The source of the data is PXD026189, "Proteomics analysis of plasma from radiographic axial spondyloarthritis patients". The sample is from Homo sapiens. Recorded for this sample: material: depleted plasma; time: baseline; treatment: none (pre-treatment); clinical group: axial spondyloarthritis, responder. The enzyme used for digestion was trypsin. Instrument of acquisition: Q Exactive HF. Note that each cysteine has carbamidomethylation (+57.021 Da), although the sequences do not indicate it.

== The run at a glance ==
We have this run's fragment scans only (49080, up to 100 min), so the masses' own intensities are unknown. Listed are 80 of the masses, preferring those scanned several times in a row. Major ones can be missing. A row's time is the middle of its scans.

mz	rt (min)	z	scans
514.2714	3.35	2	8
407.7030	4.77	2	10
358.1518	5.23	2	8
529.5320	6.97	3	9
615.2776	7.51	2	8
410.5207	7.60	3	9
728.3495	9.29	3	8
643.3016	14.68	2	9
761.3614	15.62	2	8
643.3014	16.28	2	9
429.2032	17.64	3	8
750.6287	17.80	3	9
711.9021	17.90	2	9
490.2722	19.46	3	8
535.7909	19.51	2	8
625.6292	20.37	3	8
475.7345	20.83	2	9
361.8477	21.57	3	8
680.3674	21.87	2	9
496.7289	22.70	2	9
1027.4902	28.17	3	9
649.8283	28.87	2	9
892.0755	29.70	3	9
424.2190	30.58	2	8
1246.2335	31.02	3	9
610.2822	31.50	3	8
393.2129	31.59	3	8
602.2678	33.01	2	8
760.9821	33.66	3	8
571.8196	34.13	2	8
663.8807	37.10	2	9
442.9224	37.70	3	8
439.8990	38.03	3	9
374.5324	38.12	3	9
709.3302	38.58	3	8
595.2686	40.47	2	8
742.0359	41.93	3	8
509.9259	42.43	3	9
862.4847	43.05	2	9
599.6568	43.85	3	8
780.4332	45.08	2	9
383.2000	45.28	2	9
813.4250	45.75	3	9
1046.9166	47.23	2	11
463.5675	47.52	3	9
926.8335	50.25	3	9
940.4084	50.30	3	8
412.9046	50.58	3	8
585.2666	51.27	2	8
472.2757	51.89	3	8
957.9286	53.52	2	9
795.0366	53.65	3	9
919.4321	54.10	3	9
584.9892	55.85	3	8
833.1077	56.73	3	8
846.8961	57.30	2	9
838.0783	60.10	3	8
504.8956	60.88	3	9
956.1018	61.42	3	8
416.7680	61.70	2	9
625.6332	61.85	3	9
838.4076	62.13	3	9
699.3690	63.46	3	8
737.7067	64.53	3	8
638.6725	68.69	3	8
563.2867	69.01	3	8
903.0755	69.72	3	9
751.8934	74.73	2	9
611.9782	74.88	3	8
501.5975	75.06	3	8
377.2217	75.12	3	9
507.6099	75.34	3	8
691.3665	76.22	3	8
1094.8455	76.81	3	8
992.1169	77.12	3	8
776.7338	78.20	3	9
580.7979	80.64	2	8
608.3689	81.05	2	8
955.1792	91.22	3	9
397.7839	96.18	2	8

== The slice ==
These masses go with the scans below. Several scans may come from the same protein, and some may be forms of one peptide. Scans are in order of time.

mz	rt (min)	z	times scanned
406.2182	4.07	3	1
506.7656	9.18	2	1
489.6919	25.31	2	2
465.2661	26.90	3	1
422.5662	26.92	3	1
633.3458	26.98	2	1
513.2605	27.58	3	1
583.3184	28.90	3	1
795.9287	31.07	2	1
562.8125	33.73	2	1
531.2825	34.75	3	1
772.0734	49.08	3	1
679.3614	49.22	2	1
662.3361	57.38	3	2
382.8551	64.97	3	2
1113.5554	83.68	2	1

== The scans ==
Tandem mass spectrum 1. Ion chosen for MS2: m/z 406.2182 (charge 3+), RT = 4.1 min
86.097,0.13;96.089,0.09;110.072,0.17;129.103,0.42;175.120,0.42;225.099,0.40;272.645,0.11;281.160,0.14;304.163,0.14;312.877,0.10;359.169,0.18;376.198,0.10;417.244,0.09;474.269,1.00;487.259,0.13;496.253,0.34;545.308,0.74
Annotated peaks:
- y1, 175.120
- y2, 304.163
- y3, 417.244
- y4, 474.269
- y5, 545.308
- b3, 359.169
- b4, 487.259
- b5²⁺, 272.645
- imm L/I, 86.097
Matches: {"SRDKGQAGLQ[Deamidated]R": "99%"}
Protein: Complement C4-A (C4A, P0C0L4) (or a close relative)

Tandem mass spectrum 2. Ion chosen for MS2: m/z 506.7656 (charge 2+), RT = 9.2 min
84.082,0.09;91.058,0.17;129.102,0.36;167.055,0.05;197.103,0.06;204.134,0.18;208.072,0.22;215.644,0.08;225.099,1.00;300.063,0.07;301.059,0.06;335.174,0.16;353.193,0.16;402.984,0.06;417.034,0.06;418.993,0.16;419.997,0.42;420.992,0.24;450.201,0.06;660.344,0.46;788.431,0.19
Annotated peaks:
- y2, 204.134
- y3, 335.174
- y4, 450.201
- y6, 660.344
- y7, 788.431
- b2, 225.099
- b3, 353.193
- y1-H2O, 129.102
- a2, 197.103
- imm K-NH3, 84.082
Matches: {"SHKPLN[Deamidated]MGK": "99%"}
Protein: Complement C4-A (C4A, P0C0L4) (or a close relative)

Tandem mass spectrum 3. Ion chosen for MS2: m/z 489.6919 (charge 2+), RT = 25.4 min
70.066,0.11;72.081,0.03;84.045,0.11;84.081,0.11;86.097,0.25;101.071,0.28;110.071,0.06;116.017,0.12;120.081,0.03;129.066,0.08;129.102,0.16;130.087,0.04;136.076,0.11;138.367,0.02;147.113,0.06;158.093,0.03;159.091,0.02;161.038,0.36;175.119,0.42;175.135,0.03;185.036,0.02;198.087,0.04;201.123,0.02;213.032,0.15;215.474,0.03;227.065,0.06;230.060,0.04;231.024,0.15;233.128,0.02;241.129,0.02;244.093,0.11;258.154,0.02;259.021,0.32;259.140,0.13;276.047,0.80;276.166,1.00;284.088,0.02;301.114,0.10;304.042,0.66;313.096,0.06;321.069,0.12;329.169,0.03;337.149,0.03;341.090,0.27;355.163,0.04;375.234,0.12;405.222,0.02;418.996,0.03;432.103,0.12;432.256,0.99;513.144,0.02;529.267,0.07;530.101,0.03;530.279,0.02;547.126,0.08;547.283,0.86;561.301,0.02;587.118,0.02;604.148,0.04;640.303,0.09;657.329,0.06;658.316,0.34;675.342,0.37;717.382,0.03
Annotated peaks:
- y1, 175.119
- y2, 276.166
- y3, 375.234
- y4, 432.256
- y5, 547.283
- y6, 658.316
- b2, 321.069
- b3, 432.103
- b4, 547.126
- b5, 604.148
- y1-NH3, 158.093
- y2-H2O, 258.154
- y2-NH3, 259.140
- y5-H2O, 529.267
- y6-H2O, 640.303
- b4-NH3, 530.101
- b5-NH3, 587.118
- VT internal, 201.123
- Q[Ammonia-loss]D internal, 227.065
- Q[Ammonia-loss]DG internal, 284.088
- imm V, 72.081
Matches: {"CCQ[Ammonia-loss]DGVTR": "90%"}
Protein: Complement C4-A (C4A, P0C0L4) (or a close relative)

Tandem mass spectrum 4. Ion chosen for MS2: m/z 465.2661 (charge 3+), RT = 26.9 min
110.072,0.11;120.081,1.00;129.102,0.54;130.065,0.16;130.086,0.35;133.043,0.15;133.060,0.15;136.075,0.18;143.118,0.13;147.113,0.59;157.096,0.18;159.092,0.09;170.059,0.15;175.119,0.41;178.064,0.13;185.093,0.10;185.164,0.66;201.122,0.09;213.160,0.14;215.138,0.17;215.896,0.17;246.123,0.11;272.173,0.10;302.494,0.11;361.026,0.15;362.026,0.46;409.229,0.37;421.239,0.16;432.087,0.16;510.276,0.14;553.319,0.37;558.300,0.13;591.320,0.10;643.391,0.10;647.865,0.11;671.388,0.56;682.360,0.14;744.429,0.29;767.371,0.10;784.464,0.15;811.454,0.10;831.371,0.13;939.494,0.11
Annotated peaks:
- y1, 175.119
- y5, 553.319
- y6, 682.360
- y8, 939.494
- y10²⁺, 591.320
- y11²⁺, 647.865
- b2, 213.160
- b7²⁺, 421.239
- a2, 185.164
- imm H, 110.072
Matches: {"VLQ[Deamidated]IEKEGAIHR": "95%"}
Protein: Complement C4-A (C4A, P0C0L4) (or a close relative)

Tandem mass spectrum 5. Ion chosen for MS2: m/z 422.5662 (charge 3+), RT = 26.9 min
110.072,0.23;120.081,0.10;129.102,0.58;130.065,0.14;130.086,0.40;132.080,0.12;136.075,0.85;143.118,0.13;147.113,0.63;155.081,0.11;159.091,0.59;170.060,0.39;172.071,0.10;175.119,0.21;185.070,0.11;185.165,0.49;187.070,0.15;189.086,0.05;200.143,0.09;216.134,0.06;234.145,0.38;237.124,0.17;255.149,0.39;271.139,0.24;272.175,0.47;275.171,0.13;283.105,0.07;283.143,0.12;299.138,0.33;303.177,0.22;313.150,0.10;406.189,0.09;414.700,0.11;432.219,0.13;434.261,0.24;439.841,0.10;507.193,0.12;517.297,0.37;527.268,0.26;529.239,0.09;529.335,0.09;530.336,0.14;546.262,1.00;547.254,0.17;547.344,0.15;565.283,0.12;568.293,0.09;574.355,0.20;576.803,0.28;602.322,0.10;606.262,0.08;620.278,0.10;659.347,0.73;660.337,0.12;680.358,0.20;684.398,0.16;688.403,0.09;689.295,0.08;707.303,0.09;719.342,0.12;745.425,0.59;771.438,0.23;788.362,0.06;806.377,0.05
Annotated peaks:
- y1, 147.113
- y2, 234.145
- y4, 434.261
- y5, 547.344
- y6, 684.398
- y7, 771.438
- y10²⁺, 527.268
- y11²⁺, 576.803
- b7, 719.342
- y1-H2O, 129.102
- y1-NH3, 130.086
- y2-H2O, 216.134
- y5-H2O, 529.335
- y11-NH3²⁺, 568.293
- a2, 185.165
- N[Ammonia-loss]GQ internal, 283.105
- imm H, 110.072
Matches: {"LVN[Ammonia-loss]GQSHISLSK": "45%", "LVNGQ[Ammonia-loss]SHISLSK": "30%", "another sequence or form": "25%"}
Positional isomers that this scan does not fully resolve.
Protein: Complement C4-A (C4A, P0C0L4) (or a close relative), if the peptide is right

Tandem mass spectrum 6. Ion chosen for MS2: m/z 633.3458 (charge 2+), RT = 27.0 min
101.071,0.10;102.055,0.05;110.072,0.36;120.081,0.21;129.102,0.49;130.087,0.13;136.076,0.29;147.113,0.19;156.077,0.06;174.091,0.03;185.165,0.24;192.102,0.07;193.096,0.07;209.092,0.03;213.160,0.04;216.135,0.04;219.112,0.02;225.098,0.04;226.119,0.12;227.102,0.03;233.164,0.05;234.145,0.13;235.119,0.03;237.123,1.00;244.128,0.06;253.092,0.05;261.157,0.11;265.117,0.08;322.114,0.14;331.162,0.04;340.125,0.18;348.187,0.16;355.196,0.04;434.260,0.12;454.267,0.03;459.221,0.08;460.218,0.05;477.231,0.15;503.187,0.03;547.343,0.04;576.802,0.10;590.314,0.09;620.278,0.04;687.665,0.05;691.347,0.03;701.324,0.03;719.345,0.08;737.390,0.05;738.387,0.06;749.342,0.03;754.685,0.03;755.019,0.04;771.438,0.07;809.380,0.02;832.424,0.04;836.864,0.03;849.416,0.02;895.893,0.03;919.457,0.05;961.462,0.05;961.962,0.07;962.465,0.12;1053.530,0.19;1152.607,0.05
Annotated peaks:
- y1, 147.113
- y2, 234.145
- y4, 434.260
- y5, 547.343
- y7, 771.438
- y10, 1053.530
- y11, 1152.607
- y11²⁺, 576.802
- b2, 213.160
- b7, 719.345
- b8, 832.424
- b9, 919.457
- y1-H2O, 129.102
- y1-NH3, 130.087
- y2-H2O, 216.135
- a2, 185.165
- a7, 691.347
- imm Q, 101.071
- imm H, 110.072
Matches: {"LVN[Ammonia-loss]GQSHISLSK": "45%", "LVNGQ[Ammonia-loss]SHISLSK": "30%", "another sequence or form": "25%"}
Positional isomers that this scan does not fully resolve.
Protein: Complement C4-A (C4A, P0C0L4) (or a close relative), if the peptide is right

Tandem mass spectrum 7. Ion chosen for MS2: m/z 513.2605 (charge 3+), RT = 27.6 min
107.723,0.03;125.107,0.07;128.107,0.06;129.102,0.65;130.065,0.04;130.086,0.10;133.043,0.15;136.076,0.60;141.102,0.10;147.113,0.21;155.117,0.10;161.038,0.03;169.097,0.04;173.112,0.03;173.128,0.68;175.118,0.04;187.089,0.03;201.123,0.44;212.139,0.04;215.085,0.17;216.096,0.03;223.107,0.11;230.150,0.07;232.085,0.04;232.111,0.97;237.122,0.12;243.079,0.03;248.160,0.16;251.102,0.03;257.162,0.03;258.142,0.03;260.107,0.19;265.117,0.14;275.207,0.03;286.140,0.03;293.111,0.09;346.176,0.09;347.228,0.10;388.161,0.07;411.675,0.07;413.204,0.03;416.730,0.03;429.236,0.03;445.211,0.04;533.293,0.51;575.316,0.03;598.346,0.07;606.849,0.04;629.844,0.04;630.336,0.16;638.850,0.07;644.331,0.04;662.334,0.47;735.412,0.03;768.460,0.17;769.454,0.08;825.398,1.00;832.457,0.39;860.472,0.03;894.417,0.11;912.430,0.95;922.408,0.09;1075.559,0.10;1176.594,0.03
Annotated peaks: none
Matches: no reliable match

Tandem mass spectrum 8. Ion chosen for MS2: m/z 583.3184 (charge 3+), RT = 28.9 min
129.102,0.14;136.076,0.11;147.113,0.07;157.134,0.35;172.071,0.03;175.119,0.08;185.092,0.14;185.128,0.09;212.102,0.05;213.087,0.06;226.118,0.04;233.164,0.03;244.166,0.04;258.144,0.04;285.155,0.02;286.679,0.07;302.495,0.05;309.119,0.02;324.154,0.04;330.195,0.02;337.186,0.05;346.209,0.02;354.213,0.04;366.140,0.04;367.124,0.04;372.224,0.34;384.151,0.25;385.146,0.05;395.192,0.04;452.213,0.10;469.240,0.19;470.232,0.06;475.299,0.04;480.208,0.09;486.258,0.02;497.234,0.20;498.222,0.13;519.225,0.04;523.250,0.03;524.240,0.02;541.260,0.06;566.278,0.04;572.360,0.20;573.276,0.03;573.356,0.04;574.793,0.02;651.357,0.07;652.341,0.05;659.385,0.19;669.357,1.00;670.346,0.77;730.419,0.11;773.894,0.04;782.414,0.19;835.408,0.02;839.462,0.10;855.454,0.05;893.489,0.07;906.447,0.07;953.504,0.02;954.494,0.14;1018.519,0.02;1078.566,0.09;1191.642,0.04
Annotated peaks:
- y1, 175.119
- y4, 475.299
- y5²⁺, 286.679
- y6, 659.385
- y6²⁺, 330.195
- y7, 730.419
- y8, 893.489
- y10, 1078.566
- y11, 1191.642
- y14²⁺, 782.414
- b2, 185.128
- b8, 855.454
- b9, 1018.519
- y14-NH3²⁺, 773.894
- a2, 157.134
- IN[Deamidated]EK internal, 486.258
- imm Y, 136.076
Matches: {"AIN[Deamidated]EKLGQYASPTAKR": "95%"}
Protein: Complement C4-A (C4A, P0C0L4) (or a close relative)

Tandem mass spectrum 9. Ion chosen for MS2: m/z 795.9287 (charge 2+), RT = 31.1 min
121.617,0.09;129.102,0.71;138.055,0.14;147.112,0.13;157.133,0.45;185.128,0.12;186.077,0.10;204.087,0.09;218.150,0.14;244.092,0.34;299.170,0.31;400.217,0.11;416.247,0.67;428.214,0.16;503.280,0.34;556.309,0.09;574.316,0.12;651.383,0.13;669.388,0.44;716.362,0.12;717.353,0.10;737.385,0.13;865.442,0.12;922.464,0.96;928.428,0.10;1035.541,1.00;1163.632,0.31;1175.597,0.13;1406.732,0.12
Annotated peaks:
- y1, 147.112
- y2, 218.150
- y4, 416.247
- y5, 503.280
- y6, 574.316
- y7, 737.385
- y8, 865.442
- y9, 922.464
- y10, 1035.541
- y11, 1163.632
- y13, 1406.732
- b2, 185.128
- b3, 299.170
- b4, 428.214
- b5, 556.309
- b6, 669.388
- b11, 1175.597
- y1-H2O, 129.102
- b6-H2O, 651.383
- a2, 157.133
- a4, 400.217
- NE internal, 244.092
Matches: {"AINEKLGQYASPTAK": "99%"}
Protein: Complement C4-A (C4A, P0C0L4) (or a close relative)

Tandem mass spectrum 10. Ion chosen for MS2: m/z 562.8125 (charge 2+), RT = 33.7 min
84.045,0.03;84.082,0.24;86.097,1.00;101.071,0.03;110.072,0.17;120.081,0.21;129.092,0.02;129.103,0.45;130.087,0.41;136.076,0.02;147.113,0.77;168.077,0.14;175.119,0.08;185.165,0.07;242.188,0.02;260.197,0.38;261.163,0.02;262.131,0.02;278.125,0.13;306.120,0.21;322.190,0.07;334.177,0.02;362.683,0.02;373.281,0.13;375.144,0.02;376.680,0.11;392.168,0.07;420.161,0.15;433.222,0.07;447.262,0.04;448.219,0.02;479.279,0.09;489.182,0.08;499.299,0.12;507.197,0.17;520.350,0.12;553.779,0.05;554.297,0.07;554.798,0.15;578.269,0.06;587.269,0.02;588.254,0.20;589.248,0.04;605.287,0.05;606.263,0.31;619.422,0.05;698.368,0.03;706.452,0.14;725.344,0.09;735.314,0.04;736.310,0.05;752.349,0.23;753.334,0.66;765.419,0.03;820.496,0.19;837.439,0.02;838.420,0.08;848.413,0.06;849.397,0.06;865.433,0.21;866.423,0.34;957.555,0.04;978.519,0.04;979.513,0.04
Annotated peaks:
- y1, 147.113
- y2, 260.197
- y3, 373.281
- y4, 520.350
- b6, 752.349
- b7, 865.433
- b8, 978.519
- y1-H2O, 129.103
- y1-NH3, 130.087
- y2-H2O, 242.188
- b5-H2O, 587.269
- a7, 837.439
- prec-NH3²⁺, 554.297
- LF internal, 261.163
- imm K-NH3, 84.082
- imm L/I, 86.097
- imm F, 120.081
Matches: {"MLSCLFLLK": "90%"}
Protein: WAP four-disulfide core domain protein 3 (WFDC3, Q8IUB2)

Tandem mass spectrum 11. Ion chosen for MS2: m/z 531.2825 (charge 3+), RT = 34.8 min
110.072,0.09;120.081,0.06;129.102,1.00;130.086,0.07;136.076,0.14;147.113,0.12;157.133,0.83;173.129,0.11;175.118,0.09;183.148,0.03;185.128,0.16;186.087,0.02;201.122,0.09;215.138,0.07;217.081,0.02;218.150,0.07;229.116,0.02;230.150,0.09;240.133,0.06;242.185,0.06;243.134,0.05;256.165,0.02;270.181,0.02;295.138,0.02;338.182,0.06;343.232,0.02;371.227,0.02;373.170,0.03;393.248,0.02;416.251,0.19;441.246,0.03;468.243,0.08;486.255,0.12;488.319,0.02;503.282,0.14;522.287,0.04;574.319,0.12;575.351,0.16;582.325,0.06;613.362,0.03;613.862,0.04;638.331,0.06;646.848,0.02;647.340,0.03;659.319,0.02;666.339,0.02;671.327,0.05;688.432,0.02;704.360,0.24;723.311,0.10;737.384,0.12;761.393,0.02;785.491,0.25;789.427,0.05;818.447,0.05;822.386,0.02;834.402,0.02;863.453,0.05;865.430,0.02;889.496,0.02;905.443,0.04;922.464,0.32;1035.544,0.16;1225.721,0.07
Against scan 9, the neutral mass is about 0.98 Da heavier. The peaks in common include scan 9's y1, y2, y4, y5, y6, y7, y9 and y10.
Annotated peaks:
- y1, 147.113
- y2, 218.150
- y4, 416.251
- y5, 503.282
- y6, 574.319
- y7, 737.384
- y9, 922.464
- y10, 1035.544
- y11²⁺, 582.325
- y12²⁺, 646.848
- y13²⁺, 704.360
- b2, 185.128
- y1-H2O, 129.102
- y1-NH3, 130.086
- y2-NH3, 201.122
- y5-NH3, 486.255
- y9-NH3, 905.443
- y12-NH3²⁺, 638.331
- a2, 157.133
- GQ internal, 186.087
- IN[Deamidated] internal, 229.116
- KL internal, 242.185
- EKL internal, 371.227
- N[Deamidated]EK internal, 373.170
- imm Y, 136.076
Matches: {"AIN[Deamidated]EKLGQYASPTAK": "98%"}
Protein: Complement C4-A (C4A, P0C0L4) (or a close relative)

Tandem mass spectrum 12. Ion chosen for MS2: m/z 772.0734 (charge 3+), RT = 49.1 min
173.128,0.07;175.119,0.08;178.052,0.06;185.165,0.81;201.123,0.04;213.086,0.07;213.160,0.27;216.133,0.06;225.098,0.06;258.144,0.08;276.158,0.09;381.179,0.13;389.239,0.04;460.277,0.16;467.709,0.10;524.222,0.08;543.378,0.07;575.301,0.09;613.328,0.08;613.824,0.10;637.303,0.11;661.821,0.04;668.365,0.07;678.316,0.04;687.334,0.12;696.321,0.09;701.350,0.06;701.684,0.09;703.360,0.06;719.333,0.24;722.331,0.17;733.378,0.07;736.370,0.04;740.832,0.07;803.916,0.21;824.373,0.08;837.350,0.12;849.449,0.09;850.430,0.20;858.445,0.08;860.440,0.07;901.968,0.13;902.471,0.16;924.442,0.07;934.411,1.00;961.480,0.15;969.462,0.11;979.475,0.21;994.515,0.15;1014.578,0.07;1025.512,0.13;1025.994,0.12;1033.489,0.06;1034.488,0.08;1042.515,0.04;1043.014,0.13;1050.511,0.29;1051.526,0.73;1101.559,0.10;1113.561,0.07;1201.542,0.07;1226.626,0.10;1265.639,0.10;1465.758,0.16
Annotated peaks:
- y2, 276.158
- y3, 389.239
- y4, 460.277
- y5, 575.301
- y6, 703.360
- y7, 850.430
- y8, 979.475
- y9, 1050.511
- y11, 1265.639
- y13, 1465.758
- y13²⁺, 733.378
- y15²⁺, 858.445
- y16²⁺, 901.968
- y18²⁺, 994.515
- y19²⁺, 1051.526
- y19³⁺, 701.350
- b2, 213.160
- b7, 736.370
- b8, 849.449
- b13²⁺, 668.365
- y2-H2O, 258.144
- y9-NH3, 1033.489
- y19-H2O²⁺, 1042.515
- y19-NH3²⁺, 1043.014
- b7-NH3, 719.333
- a2, 185.165
- IS-CO internal, 173.128
- IS internal, 201.123
- SK internal, 216.133
- SH internal, 225.098
- y19³⁺ 13C, 701.684
- y16²⁺ 13C, 902.471
- y9-NH3 13C, 1034.488
Matches: {"LVNGQSHISLSKAEFQDALEK": "99%"}
Protein: Complement C4-A (C4A, P0C0L4) (or a close relative)

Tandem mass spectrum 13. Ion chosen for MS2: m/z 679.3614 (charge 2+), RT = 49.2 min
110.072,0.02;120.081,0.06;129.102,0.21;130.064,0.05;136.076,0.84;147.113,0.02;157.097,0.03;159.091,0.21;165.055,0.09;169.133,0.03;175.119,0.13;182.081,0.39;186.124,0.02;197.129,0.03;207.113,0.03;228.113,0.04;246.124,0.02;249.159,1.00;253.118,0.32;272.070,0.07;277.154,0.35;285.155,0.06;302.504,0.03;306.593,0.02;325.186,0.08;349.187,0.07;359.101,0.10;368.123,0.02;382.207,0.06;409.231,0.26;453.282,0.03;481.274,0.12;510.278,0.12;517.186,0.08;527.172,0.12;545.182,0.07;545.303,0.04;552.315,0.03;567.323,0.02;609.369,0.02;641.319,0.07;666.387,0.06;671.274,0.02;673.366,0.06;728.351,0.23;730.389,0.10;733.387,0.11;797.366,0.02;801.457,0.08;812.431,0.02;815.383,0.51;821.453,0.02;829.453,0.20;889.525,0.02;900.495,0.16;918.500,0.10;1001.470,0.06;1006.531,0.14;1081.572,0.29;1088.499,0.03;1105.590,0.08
Annotated peaks:
- y1, 182.081
- y2, 253.118
- y7, 733.387
- y9, 918.500
- y10, 1081.572
- b2, 277.154
- b7, 821.453
- b9, 1006.531
- a2, 249.159
- GV-CO internal, 129.102
- GV internal, 157.097
- PV-CO internal, 169.133
- GK internal, 186.124
- PV internal, 197.129
- VQG internal, 285.155
- PVQ internal, 325.186
- YGK internal, 349.187
- PVQG internal, 382.207
- KPVQ internal, 453.282
- PVQGV internal, 481.274
- PVQGVA internal, 552.315
- imm Y, 136.076
Matches: {"YIYGKPVQGVAY": "99%"}
Protein: Complement C4-A (C4A, P0C0L4) (or a close relative)

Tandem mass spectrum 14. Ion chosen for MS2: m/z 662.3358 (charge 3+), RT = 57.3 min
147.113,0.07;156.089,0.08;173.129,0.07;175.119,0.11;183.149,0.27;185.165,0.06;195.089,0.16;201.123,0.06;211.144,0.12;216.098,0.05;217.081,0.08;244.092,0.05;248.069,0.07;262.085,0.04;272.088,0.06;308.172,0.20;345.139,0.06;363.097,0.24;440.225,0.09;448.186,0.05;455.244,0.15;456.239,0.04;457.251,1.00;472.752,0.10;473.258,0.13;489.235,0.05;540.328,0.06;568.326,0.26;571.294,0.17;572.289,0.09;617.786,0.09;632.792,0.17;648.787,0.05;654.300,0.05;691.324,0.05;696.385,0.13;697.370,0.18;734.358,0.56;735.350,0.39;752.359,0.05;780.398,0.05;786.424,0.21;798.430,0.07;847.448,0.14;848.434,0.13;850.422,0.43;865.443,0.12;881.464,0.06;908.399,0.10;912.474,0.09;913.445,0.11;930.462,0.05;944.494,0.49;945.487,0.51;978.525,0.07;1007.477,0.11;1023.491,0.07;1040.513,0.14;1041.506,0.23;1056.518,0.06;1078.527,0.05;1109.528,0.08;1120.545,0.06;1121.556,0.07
Annotated peaks:
- y1, 175.119
- y4, 457.251
- y5, 571.294
- y6, 734.358
- y7, 847.448
- y8, 944.494
- y8²⁺, 472.752
- b2, 195.089
- b3, 308.172
- b4, 455.244
- b5, 568.326
- b6, 697.370
- b7, 798.430
- b8, 913.445
- b9, 1041.506
- y4-NH3, 440.225
- b7-H2O, 780.398
- b9-H2O, 1023.491
- b10-H2O, 1120.545
- a5, 540.328
- PI-CO internal, 183.149
- PI internal, 211.144
- DQ-CO internal, 216.098
- TD internal, 217.081
- DQ internal, 244.092
- TDQ internal, 345.139
- b10-H2O 13C, 1121.556
Matches: {"GHLFLQ[Deamidated]TDQPIYNPGQR": "85%", "GHLFLQTDQ[Deamidated]PIYNPGQR": "5%"}
Positional isomers that this scan does not fully resolve.
Protein: Complement C4-A (C4A, P0C0L4) (or a close relative)

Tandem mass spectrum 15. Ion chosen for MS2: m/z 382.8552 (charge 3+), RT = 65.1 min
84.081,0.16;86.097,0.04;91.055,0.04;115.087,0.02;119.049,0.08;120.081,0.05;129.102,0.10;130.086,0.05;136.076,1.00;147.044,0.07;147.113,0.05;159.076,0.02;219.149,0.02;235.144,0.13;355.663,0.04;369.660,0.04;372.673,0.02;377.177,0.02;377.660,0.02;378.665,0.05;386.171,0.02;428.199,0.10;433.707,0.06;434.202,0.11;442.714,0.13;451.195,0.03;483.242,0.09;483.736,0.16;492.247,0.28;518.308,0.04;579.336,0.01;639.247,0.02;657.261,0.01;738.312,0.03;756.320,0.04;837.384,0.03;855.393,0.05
Annotated peaks:
- y1, 147.113
- y6²⁺, 386.171
- y7²⁺, 442.714
- y8²⁺, 492.247
- y1-H2O, 129.102
- y1-NH3, 130.086
- y5-NH3, 657.261
- y6-NH3²⁺, 377.660
- y7-H2O²⁺, 433.707
- y7-NH3²⁺, 434.202
- y8-H2O²⁺, 483.242
- y8-NH3²⁺, 483.736
- a2, 235.144
- prec-NH3³⁺, 377.177
- imm K-NH3, 84.081
- imm L/I, 86.097
- imm F, 120.081
- imm Y, 136.076
Matches: {"YVLPNFEVK + a calcium ion in place of two protons (+37.947 Da) (site open)": "90%"}
Protein: Complement C4-A (C4A, P0C0L4) (or a close relative)

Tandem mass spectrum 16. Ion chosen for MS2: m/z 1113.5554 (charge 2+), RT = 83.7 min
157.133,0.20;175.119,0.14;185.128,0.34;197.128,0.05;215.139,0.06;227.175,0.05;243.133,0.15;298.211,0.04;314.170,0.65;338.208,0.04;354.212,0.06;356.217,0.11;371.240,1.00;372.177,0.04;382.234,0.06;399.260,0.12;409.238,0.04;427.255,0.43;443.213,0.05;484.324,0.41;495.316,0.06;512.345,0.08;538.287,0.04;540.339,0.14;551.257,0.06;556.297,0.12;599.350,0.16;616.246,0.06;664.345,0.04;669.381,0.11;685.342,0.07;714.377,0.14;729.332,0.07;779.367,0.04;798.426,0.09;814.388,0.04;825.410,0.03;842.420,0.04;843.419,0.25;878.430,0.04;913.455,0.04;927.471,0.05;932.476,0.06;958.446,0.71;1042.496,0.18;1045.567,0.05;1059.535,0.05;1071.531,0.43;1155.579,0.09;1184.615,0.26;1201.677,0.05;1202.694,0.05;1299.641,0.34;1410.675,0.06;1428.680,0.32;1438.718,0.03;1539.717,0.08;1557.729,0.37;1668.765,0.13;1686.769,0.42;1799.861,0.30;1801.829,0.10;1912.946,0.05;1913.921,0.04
Annotated peaks:
- y1, 175.119
- y3, 371.240
- y4, 484.324
- y5, 599.350
- y6, 714.377
- y7, 843.419
- y8, 958.446
- y9, 1071.531
- y10, 1184.615
- y11, 1299.641
- y12, 1428.680
- y13, 1557.729
- y13²⁺, 779.367
- y14, 1686.769
- y15, 1799.861
- y16, 1912.946
- b2, 185.128
- b3, 314.170
- b4, 427.255
- b5, 540.339
- b6, 669.381
- b7, 798.426
- b8, 927.471
- b9, 1042.496
- b10, 1155.579
- y3-NH3, 354.212
- y7-H2O, 825.410
- y12-H2O, 1410.675
- y13-H2O, 1539.717
- y14-H2O, 1668.765
- a2, 157.133
- a4, 399.260
- a5, 512.345
- PV internal, 197.128
- LE-CO internal, 215.139
- IL internal, 227.175
- LE internal, 243.133
- LEI-H2O internal, 338.208
- LEI internal, 356.217
- LQ[Deamidated]E internal, 372.177
Matches: {"ALEILQ[Deamidated]EEDLIDEDDIPVR": "99%"}
Protein: Complement C4-A (C4A, P0C0L4) (or a close relative)

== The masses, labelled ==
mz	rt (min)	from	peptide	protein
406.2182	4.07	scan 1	SRDKGQAGLQ[Deamidated]R	C4A (or a close relative)
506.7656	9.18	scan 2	SHKPLN[Deamidated]MGK	C4A (or a close relative)
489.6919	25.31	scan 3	CCQ[Ammonia-loss]DGVTR	C4A (or a close relative)
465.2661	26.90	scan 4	VLQ[Deamidated]IEKEGAIHR	C4A (or a close relative)
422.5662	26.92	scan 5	LVN[Ammonia-loss]GQSHISLSK (only a guess)	C4A (or a close relative), if the peptide is right
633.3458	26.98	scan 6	LVN[Ammonia-loss]GQSHISLSK (only a guess)	C4A (or a close relative), if the peptide is right
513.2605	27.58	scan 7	unknown	-
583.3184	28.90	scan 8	AIN[Deamidated]EKLGQYASPTAKR	C4A (or a close relative)
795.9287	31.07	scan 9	AINEKLGQYASPTAK	C4A (or a close relative)
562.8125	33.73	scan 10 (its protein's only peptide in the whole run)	MLSCLFLLK	WFDC3 (rests on one peptide)
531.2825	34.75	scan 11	AIN[Deamidated]EKLGQYASPTAK	C4A (or a close relative)
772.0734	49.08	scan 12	LVNGQSHISLSKAEFQDALEK	C4A (or a close relative)
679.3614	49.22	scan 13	YIYGKPVQGVAY	C4A (or a close relative)
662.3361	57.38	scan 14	GHLFLQ[Deamidated]TDQPIYNPGQR (site uncertain)	C4A (or a close relative)
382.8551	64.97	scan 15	YVLPNFEVK with a calcium ion in place of two protons (+37.947 Da); the site is not settled	C4A (or a close relative)
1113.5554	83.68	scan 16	ALEILQ[Deamidated]EEDLIDEDDIPVR	C4A (or a close relative)

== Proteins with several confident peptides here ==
- Scans 1, 2, 3, 4, 8, 9, 11, 12, 13, 14, 15 and 16: 11 peptides of Complement C4-A (C4A, P0C0L4). These scans cover residues 139-155, 236-244, 270-281, 305-325, 615-623, 686-709, 746-775 and 930-941 of its 1744 residues. Each could also come from a close relative. Scans 5 and 6 may belong here too.